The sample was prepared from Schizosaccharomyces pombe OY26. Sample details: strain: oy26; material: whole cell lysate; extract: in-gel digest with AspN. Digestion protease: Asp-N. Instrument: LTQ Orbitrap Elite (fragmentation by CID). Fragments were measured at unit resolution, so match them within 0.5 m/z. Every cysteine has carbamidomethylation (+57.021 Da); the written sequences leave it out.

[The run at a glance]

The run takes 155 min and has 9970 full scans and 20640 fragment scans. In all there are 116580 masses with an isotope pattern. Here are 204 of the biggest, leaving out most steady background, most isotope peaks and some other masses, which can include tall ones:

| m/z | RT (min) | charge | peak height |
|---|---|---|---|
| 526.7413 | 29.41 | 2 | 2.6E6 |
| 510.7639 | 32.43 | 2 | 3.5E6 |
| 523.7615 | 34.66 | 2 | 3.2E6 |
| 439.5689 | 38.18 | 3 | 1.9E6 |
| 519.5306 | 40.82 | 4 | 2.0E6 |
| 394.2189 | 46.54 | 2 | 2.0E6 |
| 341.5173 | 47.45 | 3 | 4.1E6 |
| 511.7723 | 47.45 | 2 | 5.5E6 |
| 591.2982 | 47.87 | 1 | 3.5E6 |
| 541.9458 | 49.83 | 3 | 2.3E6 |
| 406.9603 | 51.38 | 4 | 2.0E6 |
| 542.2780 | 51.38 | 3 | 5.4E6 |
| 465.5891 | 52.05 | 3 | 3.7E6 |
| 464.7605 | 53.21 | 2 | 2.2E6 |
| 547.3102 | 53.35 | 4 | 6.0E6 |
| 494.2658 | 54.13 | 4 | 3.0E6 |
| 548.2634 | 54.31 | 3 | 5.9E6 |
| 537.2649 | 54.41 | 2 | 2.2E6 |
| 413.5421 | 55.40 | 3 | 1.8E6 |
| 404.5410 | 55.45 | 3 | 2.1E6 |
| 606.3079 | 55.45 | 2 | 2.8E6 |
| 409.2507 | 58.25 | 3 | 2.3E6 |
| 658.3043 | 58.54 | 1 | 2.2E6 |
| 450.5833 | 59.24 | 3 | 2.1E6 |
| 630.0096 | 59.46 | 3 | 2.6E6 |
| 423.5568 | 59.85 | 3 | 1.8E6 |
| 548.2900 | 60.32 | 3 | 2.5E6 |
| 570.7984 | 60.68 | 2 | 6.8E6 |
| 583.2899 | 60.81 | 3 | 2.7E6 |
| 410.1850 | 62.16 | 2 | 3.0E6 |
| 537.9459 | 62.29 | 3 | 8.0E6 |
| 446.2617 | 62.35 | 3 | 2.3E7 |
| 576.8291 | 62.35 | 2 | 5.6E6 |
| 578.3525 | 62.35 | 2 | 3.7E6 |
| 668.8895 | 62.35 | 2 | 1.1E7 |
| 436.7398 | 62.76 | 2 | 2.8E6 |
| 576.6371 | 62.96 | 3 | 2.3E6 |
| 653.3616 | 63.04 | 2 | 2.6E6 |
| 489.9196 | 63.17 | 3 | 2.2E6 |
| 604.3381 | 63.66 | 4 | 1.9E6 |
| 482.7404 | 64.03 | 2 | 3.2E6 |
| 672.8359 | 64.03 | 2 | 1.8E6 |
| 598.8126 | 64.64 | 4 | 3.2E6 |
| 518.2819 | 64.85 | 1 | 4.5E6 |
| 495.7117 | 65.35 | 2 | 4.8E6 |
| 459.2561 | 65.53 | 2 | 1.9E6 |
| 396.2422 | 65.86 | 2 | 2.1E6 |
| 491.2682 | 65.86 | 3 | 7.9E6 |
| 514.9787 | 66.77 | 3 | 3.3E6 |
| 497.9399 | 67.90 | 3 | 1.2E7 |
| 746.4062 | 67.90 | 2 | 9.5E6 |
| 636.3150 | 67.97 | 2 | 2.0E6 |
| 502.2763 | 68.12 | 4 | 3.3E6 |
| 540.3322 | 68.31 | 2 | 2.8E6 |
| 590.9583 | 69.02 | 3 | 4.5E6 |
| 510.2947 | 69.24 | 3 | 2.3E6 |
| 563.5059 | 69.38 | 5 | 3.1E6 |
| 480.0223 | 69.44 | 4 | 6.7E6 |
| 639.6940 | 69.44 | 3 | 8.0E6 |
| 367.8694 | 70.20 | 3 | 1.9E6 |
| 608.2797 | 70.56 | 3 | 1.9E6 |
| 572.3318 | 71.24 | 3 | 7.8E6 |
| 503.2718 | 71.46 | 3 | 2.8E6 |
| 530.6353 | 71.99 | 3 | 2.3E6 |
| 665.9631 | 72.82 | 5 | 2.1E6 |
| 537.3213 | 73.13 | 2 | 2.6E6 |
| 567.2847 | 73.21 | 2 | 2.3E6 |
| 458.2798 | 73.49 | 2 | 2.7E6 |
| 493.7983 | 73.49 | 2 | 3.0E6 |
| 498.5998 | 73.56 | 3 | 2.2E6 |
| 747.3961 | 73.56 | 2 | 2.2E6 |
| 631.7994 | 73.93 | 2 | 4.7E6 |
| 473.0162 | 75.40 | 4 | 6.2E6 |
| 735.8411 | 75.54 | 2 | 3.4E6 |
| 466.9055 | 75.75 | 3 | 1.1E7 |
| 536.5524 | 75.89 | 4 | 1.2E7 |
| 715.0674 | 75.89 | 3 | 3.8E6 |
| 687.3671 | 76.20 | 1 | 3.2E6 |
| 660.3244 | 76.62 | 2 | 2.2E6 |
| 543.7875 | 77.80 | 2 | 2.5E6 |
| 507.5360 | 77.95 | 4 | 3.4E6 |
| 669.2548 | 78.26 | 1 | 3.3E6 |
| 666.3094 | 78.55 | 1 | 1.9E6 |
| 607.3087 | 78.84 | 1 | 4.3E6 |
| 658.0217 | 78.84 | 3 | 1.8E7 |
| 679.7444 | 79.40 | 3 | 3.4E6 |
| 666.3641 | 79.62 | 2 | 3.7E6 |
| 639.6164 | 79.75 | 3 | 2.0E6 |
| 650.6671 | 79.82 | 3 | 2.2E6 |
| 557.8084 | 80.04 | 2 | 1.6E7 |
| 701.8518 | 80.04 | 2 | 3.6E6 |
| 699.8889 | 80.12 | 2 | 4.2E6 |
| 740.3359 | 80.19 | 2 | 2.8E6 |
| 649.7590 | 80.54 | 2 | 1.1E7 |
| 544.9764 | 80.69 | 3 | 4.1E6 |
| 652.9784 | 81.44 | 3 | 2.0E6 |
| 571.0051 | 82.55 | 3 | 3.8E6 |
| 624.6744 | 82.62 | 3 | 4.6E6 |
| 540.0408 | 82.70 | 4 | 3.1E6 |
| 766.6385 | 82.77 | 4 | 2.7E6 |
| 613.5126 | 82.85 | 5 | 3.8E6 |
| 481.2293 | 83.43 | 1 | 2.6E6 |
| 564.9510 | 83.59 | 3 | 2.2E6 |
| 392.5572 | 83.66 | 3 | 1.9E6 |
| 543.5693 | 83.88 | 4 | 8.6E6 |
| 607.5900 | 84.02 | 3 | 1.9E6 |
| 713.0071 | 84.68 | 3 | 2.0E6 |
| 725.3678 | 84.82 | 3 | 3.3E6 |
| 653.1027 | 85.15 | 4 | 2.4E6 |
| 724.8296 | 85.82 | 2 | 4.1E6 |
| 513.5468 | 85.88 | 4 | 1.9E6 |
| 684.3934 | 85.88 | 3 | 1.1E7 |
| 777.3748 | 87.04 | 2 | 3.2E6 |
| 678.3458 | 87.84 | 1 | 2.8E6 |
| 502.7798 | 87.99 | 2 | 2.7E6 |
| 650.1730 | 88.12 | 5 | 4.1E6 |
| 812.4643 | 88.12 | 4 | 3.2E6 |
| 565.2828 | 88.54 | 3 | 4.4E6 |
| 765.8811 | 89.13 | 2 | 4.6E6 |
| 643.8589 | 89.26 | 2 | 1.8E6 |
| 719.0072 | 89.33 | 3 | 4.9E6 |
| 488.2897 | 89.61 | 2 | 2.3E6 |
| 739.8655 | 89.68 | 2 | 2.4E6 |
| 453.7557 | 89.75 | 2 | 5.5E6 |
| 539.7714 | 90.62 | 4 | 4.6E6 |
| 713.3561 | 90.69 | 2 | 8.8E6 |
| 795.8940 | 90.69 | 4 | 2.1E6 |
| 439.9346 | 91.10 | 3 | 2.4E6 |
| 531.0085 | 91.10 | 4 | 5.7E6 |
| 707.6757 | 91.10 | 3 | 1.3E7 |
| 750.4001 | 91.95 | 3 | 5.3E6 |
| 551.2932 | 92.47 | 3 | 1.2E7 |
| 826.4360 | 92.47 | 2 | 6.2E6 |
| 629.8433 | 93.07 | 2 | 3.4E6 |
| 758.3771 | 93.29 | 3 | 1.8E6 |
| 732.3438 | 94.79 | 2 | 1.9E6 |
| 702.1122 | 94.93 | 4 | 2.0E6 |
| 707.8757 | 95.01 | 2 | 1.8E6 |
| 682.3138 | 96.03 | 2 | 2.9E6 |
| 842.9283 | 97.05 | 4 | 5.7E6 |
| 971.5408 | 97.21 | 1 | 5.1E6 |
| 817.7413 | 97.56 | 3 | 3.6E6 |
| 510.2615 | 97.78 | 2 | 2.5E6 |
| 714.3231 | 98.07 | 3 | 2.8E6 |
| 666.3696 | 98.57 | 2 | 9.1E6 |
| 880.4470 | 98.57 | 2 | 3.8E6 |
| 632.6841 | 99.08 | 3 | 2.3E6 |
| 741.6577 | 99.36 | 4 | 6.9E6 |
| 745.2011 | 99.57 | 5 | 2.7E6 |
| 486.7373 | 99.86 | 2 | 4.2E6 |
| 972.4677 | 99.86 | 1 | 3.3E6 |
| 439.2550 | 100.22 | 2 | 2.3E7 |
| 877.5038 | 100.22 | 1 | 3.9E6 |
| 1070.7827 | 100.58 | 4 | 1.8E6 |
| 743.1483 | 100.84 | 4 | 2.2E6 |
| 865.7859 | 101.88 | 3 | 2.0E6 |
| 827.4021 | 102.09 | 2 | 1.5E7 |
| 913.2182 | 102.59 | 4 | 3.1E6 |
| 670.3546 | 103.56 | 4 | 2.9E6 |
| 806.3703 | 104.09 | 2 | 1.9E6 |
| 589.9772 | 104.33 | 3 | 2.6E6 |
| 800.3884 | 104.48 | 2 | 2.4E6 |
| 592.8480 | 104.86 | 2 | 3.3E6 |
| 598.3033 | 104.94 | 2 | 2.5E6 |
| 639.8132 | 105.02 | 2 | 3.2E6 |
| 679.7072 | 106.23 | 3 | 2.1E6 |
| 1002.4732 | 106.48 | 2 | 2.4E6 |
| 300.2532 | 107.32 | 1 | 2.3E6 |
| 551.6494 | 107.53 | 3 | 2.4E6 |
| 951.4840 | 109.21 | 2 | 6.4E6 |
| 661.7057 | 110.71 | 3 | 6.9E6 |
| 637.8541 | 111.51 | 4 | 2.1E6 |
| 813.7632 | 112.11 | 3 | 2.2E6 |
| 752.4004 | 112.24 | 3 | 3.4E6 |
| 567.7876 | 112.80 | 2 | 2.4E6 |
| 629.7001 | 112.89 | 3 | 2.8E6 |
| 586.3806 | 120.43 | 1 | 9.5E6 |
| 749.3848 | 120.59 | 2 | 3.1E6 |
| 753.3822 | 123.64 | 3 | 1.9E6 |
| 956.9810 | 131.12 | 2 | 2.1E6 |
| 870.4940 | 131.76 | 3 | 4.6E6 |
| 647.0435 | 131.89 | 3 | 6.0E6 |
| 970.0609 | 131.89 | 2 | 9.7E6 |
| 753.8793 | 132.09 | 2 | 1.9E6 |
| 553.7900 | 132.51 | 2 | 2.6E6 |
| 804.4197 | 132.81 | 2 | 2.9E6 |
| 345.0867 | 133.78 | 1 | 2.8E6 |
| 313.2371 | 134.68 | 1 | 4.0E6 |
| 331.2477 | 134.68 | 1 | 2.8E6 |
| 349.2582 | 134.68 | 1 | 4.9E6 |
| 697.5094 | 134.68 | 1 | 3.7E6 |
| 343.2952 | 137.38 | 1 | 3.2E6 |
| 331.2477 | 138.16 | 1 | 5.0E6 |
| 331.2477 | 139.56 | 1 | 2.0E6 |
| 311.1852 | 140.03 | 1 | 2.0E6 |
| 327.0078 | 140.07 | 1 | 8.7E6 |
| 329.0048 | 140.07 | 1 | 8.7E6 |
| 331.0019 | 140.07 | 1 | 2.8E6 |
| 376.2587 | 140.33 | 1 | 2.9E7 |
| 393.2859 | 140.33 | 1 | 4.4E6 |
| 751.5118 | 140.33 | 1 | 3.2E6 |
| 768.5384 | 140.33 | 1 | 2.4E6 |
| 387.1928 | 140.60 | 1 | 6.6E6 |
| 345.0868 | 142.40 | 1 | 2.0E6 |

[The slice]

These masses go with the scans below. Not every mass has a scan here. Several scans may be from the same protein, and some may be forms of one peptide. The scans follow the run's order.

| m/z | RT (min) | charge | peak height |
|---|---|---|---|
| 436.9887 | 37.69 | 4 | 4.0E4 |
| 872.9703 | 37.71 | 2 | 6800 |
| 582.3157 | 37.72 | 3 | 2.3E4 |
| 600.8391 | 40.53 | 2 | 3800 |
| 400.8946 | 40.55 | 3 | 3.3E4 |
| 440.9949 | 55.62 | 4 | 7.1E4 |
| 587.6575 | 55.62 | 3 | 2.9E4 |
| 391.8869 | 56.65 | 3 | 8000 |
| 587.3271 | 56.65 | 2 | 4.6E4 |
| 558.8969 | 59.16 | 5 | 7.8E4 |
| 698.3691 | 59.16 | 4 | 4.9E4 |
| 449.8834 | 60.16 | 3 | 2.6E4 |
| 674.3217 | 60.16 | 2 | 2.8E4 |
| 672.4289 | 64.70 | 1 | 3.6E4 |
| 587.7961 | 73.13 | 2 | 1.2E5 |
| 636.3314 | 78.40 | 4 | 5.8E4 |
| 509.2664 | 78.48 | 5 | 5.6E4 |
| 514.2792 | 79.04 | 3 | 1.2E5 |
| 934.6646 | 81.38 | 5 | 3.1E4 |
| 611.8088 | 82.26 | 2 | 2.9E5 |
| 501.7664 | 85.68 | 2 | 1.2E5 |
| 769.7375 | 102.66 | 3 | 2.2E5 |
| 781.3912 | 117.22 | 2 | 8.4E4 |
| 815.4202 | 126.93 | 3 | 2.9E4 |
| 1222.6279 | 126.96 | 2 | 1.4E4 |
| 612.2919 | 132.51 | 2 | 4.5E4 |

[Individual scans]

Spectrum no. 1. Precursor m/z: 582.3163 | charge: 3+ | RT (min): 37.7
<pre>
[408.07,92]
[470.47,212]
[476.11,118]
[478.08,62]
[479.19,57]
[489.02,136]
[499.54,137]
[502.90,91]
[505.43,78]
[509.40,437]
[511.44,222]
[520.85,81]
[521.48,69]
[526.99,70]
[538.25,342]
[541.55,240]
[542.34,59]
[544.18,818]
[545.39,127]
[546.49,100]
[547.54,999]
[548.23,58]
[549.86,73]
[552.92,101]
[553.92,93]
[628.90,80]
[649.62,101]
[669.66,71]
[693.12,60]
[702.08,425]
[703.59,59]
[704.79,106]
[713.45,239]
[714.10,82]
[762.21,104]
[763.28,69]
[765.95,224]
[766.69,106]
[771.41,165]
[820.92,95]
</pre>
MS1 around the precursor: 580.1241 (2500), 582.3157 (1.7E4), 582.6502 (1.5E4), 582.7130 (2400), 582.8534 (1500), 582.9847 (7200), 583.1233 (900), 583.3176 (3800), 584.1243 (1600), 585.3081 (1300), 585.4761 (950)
Candidates, best first:
#1 DVKKEPSEEKKLEVS	0.90
Annotated peaks: 544.18 (y14+++); 547.54 (b14+++); 628.90 (y11-H2O++); 702.08 (y12++); 703.59 (y6); 765.95 (y13++); 771.41 (b13++); 820.92 (b14++)

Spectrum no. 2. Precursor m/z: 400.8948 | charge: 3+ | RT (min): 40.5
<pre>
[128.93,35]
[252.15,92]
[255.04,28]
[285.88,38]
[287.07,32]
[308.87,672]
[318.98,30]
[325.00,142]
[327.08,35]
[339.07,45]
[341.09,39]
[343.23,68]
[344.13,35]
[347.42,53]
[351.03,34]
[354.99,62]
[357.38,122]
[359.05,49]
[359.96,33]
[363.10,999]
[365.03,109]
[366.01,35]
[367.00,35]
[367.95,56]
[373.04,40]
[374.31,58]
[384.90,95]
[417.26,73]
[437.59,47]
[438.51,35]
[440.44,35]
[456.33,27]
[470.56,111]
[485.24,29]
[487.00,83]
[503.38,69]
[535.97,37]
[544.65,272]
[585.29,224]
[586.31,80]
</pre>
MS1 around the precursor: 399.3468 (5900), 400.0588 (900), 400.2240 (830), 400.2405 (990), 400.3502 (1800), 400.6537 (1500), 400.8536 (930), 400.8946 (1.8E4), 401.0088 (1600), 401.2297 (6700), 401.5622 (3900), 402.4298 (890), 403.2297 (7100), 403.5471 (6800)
Candidates, best first:
#1 DARLEAKREI	0.99
Annotated peaks: 308.87 (y5++); 343.23 (b3); 357.38 (b9+++); 417.26 (y3); 456.33 (b4); 470.56 (b8++); 585.29 (b5); 586.31 (b5 iso1)

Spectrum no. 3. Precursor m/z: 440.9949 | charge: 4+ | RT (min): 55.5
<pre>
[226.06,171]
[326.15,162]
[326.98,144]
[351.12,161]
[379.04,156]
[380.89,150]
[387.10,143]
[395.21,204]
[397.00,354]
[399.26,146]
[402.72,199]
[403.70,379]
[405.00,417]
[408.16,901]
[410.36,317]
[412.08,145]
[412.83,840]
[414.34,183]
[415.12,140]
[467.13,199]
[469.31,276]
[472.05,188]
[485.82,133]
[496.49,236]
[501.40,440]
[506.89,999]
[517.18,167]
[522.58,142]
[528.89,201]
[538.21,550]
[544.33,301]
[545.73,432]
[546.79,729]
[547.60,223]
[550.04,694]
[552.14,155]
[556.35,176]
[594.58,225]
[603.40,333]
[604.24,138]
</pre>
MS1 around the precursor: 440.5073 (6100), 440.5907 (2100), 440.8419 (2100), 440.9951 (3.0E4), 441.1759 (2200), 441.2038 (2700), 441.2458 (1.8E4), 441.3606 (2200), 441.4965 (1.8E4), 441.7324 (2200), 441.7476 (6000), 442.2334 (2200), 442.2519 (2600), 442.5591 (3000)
Candidates, best first:
#1 DKLAKLTEAIKEKCN	0.99
Annotated peaks: 226.06 (b2-H2O); 485.82 (b9++); 496.49 (y8++); 506.89 (y13+++); 546.79 (y9++); 550.04 (y4); 556.35 (b5); 603.40 (y10++)

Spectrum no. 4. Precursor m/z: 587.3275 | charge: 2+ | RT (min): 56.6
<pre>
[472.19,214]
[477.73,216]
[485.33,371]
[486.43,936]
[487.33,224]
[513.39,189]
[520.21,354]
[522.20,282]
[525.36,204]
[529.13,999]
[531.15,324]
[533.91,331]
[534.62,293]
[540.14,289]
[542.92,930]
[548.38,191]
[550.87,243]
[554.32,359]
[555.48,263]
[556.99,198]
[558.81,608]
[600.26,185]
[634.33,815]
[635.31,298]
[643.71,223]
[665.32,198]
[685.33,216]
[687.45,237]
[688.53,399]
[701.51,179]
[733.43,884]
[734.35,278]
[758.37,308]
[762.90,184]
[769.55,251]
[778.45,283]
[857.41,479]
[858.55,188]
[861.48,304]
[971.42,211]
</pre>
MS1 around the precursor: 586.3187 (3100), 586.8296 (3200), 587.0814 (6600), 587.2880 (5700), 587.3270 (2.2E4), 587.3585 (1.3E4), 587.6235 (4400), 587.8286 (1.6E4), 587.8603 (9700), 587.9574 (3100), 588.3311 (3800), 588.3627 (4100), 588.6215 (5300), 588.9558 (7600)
Candidates, best first:
#1 DKKDISAVNLA	0.99
Annotated peaks: 486.43 (b9++); 487.33 (y5 or b4); 542.92 (b10++); 600.26 (b5); 687.45 (y7 or b6); 758.37 (b7); 857.41 (b8); 858.55 (b8 iso1); 971.42 (b9)

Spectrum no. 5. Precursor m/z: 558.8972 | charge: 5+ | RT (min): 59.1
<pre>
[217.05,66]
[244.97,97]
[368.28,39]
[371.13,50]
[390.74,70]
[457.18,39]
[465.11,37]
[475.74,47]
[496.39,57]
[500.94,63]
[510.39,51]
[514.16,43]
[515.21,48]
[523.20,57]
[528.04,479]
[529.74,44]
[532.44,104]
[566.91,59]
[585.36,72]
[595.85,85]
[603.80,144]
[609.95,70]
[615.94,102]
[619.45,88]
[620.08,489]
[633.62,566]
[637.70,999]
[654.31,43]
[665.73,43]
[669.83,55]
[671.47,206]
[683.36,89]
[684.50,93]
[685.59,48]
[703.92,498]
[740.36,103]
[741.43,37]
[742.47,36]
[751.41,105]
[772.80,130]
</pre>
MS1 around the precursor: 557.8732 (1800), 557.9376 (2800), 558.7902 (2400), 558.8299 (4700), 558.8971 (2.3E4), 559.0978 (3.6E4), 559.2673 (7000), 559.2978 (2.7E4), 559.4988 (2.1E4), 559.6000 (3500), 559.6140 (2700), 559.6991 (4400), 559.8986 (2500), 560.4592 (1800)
Candidates, best first:
#1 DEAPKAAPLAESKKVEEKEPFYVSK	0.90
Annotated peaks: 244.97 (b2); 390.74 (b8++); 496.39 (y4); 523.20 (b5-H2O); 633.62 (y16+++); 671.47 (y17+++); 683.36 (b7); 684.50 (b19+++); 740.36 (y6); 741.43 (y6 iso1)

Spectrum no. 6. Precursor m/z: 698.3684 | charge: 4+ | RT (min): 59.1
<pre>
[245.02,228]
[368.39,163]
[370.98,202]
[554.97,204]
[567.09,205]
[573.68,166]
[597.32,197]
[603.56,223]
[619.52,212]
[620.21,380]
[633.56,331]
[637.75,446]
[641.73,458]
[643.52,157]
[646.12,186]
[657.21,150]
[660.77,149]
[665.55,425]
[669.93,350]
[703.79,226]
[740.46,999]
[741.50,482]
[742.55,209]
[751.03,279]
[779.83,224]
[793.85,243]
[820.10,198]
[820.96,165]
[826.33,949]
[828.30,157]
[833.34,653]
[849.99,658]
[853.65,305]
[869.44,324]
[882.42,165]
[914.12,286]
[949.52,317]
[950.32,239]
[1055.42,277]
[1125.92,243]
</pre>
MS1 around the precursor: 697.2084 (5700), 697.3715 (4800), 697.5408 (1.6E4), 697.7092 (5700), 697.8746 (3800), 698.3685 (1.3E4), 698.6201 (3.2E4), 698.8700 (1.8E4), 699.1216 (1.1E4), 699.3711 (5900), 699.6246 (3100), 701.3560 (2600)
Same neutral mass as scan 5, in a different charge state and at about the same time. The peaks in common include scan 5's b2, y6 and y16+++.
Candidates, best first:
#1 DEAPKAAPLAESKKVEEKEPFYVSK	0.99
Annotated peaks: 245.02 (b2); 370.98 (y6++); 633.56 (y16+++); 641.73 (b18+++); 643.52 (y5); 646.12 (b13-H2O++); 740.46 (y6); 741.50 (y6 iso1); 751.03 (y20+++); 833.34 (b16++); 869.44 (y7); 882.42 (b24+++); 914.12 (y15++); 949.52 (y16++); 1125.92 (y20++)

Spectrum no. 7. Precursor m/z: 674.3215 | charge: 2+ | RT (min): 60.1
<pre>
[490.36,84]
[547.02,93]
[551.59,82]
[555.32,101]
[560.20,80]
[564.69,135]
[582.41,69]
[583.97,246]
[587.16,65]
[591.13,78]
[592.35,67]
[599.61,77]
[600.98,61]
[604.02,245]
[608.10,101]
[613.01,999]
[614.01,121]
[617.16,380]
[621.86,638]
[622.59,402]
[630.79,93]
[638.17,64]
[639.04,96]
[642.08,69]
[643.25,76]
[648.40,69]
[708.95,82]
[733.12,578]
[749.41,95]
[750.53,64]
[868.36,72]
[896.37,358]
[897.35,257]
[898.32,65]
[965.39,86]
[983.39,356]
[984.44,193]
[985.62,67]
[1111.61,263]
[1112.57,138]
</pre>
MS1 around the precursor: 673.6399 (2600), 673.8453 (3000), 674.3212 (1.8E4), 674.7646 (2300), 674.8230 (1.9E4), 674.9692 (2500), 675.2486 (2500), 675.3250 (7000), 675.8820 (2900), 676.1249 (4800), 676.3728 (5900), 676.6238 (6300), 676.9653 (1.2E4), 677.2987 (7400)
Candidates, best first:
#1 DRFATTGFSKMS	0.99
Annotated peaks: 490.36 (b4); 582.41 (y5-NH3); 617.16 (y11++); 621.86 (b11++); 749.41 (b7); 896.37 (b8); 897.35 (b8 iso1); 965.39 (b9-H2O); 983.39 (b9); 984.44 (b9 iso1); 1111.61 (b10); 1112.57 (b10 iso1)

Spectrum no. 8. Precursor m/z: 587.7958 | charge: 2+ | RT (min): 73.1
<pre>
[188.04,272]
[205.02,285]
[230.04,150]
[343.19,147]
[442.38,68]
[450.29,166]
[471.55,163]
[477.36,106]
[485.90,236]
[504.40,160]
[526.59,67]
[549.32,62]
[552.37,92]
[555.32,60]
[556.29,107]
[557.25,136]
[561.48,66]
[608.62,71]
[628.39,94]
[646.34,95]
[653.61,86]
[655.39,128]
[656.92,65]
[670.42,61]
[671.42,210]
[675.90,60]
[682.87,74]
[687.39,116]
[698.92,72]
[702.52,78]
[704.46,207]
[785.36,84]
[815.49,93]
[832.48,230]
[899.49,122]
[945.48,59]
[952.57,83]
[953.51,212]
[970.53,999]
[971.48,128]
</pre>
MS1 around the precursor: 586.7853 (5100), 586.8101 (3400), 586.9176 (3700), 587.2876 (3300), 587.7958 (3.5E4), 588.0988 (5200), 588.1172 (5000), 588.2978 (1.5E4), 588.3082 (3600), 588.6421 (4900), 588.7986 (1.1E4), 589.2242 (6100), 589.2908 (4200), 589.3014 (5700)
Candidates, best first:
#1 DNIKLSNNAW	0.99
Annotated peaks: 205.02 (y1); 230.04 (b2); 343.19 (b3); 450.29 (b8++); 485.90 (b9++); 504.40 (y4); 671.42 (b6); 687.39 (y6-NH3); 704.46 (y6); 785.36 (b7); 815.49 (y7-NH3); 832.48 (y7); 899.49 (b8); 945.48 (y8); 952.57 (b9-H2O); 953.51 (b9-NH3); 970.53 (b9); 971.48 (b9 iso1)

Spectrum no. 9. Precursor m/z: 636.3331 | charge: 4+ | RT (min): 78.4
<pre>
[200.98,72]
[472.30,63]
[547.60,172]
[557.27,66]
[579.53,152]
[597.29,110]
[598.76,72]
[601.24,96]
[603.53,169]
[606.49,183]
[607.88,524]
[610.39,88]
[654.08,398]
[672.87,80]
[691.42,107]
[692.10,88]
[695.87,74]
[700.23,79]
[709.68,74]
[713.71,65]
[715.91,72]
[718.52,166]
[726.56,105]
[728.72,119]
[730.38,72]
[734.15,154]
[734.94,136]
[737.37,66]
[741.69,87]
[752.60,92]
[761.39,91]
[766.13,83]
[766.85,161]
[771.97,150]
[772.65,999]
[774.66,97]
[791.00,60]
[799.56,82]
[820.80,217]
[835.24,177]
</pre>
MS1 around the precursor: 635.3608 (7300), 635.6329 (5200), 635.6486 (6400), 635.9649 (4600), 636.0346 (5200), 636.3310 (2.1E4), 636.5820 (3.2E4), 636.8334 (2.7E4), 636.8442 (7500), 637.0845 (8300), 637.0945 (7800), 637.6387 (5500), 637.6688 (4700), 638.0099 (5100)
Candidates, best first:
#1 DLNKRFEGFEKRYEEELAIR	0.99
Annotated peaks: 200.98 (a2); 472.30 (y4); 547.60 (y13+++); 601.24 (y5); 654.08 (y10++); 691.42 (y16+++ or b16+++); 718.52 (y11++); 730.38 (y6); 734.15 (y17+++); 761.39 (b12++); 820.80 (y13++)

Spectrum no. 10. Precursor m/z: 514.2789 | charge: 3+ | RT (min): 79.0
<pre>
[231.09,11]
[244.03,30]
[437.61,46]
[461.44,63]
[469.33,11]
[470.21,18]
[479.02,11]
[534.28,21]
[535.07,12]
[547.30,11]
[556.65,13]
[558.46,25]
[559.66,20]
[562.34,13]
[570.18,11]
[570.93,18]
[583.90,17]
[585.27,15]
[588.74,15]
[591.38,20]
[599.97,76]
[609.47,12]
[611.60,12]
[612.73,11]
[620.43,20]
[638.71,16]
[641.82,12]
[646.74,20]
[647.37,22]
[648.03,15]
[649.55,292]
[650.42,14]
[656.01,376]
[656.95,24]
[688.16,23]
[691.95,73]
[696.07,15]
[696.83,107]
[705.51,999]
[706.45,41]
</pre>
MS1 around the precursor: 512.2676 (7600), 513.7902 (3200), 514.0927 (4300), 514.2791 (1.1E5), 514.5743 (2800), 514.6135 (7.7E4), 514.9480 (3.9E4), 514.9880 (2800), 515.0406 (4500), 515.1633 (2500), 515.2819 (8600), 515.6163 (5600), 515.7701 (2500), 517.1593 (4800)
Candidates, best first:
#1 DQVNLFRGHTAAVL	0.99
Annotated peaks: 244.03 (b2); 599.97 (y11++); 620.43 (b11++); 649.55 (y12++); 656.01 (b12++); 696.83 (b13-NH3++ or b13-H2O++); 705.51 (b13++)

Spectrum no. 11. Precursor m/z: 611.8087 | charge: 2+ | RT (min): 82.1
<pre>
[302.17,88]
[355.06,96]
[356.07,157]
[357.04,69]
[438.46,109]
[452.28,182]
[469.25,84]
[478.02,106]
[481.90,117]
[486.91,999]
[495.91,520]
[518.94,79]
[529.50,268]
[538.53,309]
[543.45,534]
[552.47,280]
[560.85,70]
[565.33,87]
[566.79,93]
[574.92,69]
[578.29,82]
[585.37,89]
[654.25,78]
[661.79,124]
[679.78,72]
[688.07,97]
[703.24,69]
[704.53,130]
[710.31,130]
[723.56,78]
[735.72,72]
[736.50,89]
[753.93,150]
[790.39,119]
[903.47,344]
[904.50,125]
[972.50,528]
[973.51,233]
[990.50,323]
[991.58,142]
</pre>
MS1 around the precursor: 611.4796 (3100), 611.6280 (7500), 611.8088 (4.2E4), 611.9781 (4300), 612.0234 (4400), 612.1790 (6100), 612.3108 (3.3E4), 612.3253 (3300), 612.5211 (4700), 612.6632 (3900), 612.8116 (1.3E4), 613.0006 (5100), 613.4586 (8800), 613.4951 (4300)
Candidates, best first:
#1 PAYHSSFLSLT	0.99
Annotated peaks: 302.17 (y3-H2O); 452.28 (b8++ or b4-NH3); 469.25 (b4); 495.91 (b9++); 518.94 (y9-H2O++); 552.47 (b10++); 736.50 (y7-H2O); 790.39 (b7); 903.47 (b8); 904.50 (b8 iso1); 972.50 (b9-H2O); 973.51 (b9-H2O iso1); 990.50 (b9); 991.58 (b9 iso1)

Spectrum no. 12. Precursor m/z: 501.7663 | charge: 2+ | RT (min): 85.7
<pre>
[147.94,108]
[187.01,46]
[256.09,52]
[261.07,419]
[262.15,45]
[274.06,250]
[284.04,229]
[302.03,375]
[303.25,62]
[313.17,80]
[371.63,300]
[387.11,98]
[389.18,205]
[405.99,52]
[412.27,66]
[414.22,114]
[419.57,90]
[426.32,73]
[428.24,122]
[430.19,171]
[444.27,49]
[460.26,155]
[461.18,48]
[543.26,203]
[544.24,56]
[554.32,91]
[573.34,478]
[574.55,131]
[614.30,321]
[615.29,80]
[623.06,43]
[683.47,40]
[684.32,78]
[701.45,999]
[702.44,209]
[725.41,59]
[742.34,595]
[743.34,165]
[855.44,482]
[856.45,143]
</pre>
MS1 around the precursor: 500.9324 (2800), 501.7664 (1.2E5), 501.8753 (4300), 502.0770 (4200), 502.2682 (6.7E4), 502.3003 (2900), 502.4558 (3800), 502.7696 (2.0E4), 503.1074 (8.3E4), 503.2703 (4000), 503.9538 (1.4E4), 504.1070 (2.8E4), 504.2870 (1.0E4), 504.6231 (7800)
Candidates, best first:
#1 DWKIAQLE	0.99
Annotated peaks: 147.94 (y1); 261.07 (y2); 274.06 (a2); 284.04 (b2-H2O); 302.03 (b2); 371.63 (b6++); 389.18 (y3); 412.27 (b3-H2O); 428.24 (b7++); 430.19 (b3); 444.27 (y7++); 460.26 (y4); 461.18 (y4 iso1); 543.26 (b4); 544.24 (b4 iso1); 573.34 (y5); 614.30 (b5); 615.29 (b5 iso1); 683.47 (y6-H2O); 684.32 (y6-NH3); 701.45 (y6); 702.44 (y6 iso1); 725.41 (b6-NH3); 742.34 (b6); 743.34 (b6 iso1); 855.44 (b7); 856.45 (b7 iso1)

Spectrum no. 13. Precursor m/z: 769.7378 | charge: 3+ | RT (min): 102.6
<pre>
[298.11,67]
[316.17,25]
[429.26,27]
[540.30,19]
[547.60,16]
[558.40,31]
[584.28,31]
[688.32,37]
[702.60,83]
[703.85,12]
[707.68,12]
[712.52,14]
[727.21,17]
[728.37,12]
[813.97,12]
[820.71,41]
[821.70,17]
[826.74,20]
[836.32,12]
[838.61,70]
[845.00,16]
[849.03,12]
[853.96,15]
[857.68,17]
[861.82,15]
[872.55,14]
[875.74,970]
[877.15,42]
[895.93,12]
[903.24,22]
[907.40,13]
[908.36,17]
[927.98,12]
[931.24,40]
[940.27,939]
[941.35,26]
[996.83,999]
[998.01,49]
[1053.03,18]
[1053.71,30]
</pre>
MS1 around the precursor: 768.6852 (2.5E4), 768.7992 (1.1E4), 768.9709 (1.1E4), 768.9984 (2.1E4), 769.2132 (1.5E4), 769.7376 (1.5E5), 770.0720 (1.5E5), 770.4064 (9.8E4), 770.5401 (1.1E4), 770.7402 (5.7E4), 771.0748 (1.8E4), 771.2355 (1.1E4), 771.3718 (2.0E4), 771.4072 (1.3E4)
Candidates, best first:
#1 DSIIEPISFIVPRRSESFQS	0.90
Annotated peaks: 298.11 (b3-H2O); 316.17 (b3); 429.26 (b4); 584.28 (y15+++); 702.60 (y18+++); 875.74 (y15++); 931.24 (y16-H2O++); 940.27 (y16++); 996.83 (y17++)

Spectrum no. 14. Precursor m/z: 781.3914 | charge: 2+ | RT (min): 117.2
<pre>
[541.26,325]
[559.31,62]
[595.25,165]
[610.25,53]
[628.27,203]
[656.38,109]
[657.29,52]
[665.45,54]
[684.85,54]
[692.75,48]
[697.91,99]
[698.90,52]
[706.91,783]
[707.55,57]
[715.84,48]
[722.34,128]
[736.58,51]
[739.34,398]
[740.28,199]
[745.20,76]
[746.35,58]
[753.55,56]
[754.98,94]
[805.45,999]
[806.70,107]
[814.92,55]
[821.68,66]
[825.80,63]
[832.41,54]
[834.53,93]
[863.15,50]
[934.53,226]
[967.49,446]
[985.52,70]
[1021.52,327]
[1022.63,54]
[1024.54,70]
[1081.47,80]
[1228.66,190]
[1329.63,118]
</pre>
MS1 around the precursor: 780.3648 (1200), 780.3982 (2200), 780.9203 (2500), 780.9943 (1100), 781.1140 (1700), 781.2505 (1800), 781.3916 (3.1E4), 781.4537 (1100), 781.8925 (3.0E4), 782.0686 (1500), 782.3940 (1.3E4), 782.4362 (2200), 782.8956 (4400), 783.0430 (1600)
Candidates, best first:
#1 DPTNLSEPIGGFTTL	0.99
Annotated peaks: 541.26 (b5); 595.25 (y6); 610.25 (b6-H2O); 628.27 (b6); 739.34 (b7-H2O); 805.45 (y8); 934.53 (y9); 967.49 (b9); 1021.52 (y10); 1022.63 (y10 iso1); 1024.54 (b10); 1081.47 (b11); 1228.66 (b12); 1329.63 (b13)

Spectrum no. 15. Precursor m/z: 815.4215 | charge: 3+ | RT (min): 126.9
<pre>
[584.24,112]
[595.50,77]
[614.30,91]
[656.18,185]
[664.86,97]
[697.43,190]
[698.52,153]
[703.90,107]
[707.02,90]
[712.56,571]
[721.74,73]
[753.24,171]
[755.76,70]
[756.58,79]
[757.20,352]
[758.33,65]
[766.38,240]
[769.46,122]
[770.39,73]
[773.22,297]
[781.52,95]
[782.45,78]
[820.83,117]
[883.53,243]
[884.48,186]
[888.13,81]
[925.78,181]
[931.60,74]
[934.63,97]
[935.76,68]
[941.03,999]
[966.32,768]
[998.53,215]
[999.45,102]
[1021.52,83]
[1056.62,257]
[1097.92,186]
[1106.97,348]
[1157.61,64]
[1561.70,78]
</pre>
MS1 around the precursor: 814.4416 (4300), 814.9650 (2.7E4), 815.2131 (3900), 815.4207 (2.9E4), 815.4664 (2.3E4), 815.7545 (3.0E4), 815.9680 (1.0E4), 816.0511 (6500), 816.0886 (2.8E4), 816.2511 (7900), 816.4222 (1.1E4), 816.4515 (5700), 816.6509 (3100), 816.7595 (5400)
Against scan 14, the neutral mass is about 882.47 Da heavier. Shared peaks include that scan's y6, y9 and y10.
Candidates, best first:
#1 DRQIALWDPTNLSEPIGGFTTL	0.90
Annotated peaks: 584.24 (b5); 595.50 (y6); 656.18 (b11++); 697.43 (b6); 712.56 (b12++); 755.76 (b13++); 820.83 (b14++); 883.53 (b7); 925.78 (b16++); 934.63 (y9); 935.76 (y9 iso1); 998.53 (b8); 999.45 (b8 iso1); 1021.52 (y10); 1106.97 (b20++); 1561.70 (y15)

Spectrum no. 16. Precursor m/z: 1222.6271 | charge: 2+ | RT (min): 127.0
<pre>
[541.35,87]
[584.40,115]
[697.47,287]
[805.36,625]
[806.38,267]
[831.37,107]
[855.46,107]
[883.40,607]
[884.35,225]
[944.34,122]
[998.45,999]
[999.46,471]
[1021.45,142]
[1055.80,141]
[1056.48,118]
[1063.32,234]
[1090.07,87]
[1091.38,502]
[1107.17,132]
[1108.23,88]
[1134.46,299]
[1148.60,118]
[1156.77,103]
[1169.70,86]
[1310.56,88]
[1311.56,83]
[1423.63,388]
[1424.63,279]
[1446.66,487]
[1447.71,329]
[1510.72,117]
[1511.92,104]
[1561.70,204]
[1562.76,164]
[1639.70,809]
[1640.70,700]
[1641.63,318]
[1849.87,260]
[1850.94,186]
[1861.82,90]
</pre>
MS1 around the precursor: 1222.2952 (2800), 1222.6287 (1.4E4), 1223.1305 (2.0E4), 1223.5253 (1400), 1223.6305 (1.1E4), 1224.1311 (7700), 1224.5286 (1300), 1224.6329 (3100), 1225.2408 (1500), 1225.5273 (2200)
Same neutral mass as scan 15, at another charge and at about the same time. Shared peaks include scan 15's b5, b6, b7, b8, y10 and y15.
Candidates, best first:
#1 DRQIALWDPTNLSEPIGGFTTL	0.99
Annotated peaks: 584.40 (b5); 697.47 (b6); 805.36 (y8); 806.38 (y8 iso1); 855.46 (a7); 883.40 (b7); 884.35 (b7 iso1); 998.45 (b8); 999.46 (b8 iso1); 1021.45 (y10); 1134.46 (y11); 1310.56 (b11); 1311.56 (b11 iso1); 1423.63 (b12); 1424.63 (b12 iso1); 1446.66 (y14); 1447.71 (y14 iso1); 1510.72 (b13); 1511.92 (b13 iso1); 1561.70 (y15); 1562.76 (y15 iso1); 1639.70 (b14); 1640.70 (b14 iso1); 1849.87 (b16); 1850.94 (b16 iso1)

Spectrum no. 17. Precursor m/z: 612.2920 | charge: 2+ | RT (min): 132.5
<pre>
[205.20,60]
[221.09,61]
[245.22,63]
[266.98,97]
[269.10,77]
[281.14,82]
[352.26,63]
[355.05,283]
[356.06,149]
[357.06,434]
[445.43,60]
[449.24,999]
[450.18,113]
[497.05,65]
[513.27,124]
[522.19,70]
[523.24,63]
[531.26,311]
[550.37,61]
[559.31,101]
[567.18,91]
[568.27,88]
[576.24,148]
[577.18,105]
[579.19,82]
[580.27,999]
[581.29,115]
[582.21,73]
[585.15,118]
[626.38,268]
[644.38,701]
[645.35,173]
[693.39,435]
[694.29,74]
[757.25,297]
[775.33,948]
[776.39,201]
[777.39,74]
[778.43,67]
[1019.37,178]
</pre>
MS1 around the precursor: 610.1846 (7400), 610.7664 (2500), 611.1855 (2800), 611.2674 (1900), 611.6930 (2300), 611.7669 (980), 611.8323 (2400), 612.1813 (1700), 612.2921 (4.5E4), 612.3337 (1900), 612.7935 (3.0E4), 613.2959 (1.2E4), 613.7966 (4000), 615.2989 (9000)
Candidates, best first:
#1 DTGSGILMPFW	0.99
Annotated peaks: 205.20 (y1); 352.26 (y2); 449.24 (y3); 450.18 (y3 iso1); 513.27 (b6-H2O); 531.26 (b6); 580.27 (y4); 581.29 (y4 iso1); 626.38 (b7-H2O); 644.38 (b7); 645.35 (b7 iso1); 693.39 (y5); 694.29 (y5 iso1); 775.33 (b8); 776.39 (b8 iso1); 1019.37 (b10)

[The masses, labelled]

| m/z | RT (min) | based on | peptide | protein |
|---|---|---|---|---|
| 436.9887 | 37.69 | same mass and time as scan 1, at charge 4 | DVKKEPSEEKKLEVS | crn1 |
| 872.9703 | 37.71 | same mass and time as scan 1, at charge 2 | DVKKEPSEEKKLEVS | crn1 |
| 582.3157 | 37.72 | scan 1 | DVKKEPSEEKKLEVS | crn1 |
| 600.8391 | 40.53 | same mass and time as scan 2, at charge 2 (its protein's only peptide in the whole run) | DARLEAKREI | vma10 (rests on one peptide) |
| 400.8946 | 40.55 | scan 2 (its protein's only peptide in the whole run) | DARLEAKREI | vma10 (rests on one peptide) |
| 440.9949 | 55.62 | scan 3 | DKLAKLTEAIKEKCN | crn1 |
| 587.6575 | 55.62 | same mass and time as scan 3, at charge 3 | DKLAKLTEAIKEKCN | crn1 |
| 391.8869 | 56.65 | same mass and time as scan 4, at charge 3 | DKKDISAVNLA | crn1 |
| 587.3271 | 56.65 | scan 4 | DKKDISAVNLA | crn1 |
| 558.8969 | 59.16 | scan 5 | DEAPKAAPLAESKKVEEKEPFYVSK | crn1 |
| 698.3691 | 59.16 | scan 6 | DEAPKAAPLAESKKVEEKEPFYVSK | crn1 |
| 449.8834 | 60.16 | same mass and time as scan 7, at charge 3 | DRFATTGFSKMS | crn1 |
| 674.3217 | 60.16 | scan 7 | DRFATTGFSKMS | crn1 |
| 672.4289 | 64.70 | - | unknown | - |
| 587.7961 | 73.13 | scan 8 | DNIKLSNNAW | crn1 |
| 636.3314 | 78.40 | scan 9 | DLNKRFEGFEKRYEEELAIR | crn1 |
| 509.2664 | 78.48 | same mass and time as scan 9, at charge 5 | DLNKRFEGFEKRYEEELAIR | crn1 |
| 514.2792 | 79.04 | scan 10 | DQVNLFRGHTAAVL | crn1 |
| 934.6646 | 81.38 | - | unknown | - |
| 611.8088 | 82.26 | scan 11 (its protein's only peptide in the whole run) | PAYHSSFLSLT | arc3 (rests on one peptide) |
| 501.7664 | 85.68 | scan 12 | DWKIAQLE | crn1 |
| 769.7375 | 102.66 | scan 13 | DSIIEPISFIVPRRSESFQS | crn1 |
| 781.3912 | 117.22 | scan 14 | DPTNLSEPIGGFTTL | crn1 |
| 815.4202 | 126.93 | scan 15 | DRQIALWDPTNLSEPIGGFTTL | crn1 |
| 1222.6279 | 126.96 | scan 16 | DRQIALWDPTNLSEPIGGFTTL | crn1 |
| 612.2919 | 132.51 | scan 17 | DTGSGILMPFW | crn1 |

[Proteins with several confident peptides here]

- Scans 1, 3, 4, 5, 6, 7, 8, 9, 10, 12, 13, 14, 15, 16 and 17: 13 peptides of Coronin-like protein crn1 (crn1, O13923). These scans cover residues 26-35, 72-85, 232-276, 342-361 and 508-601 of its 601 residues.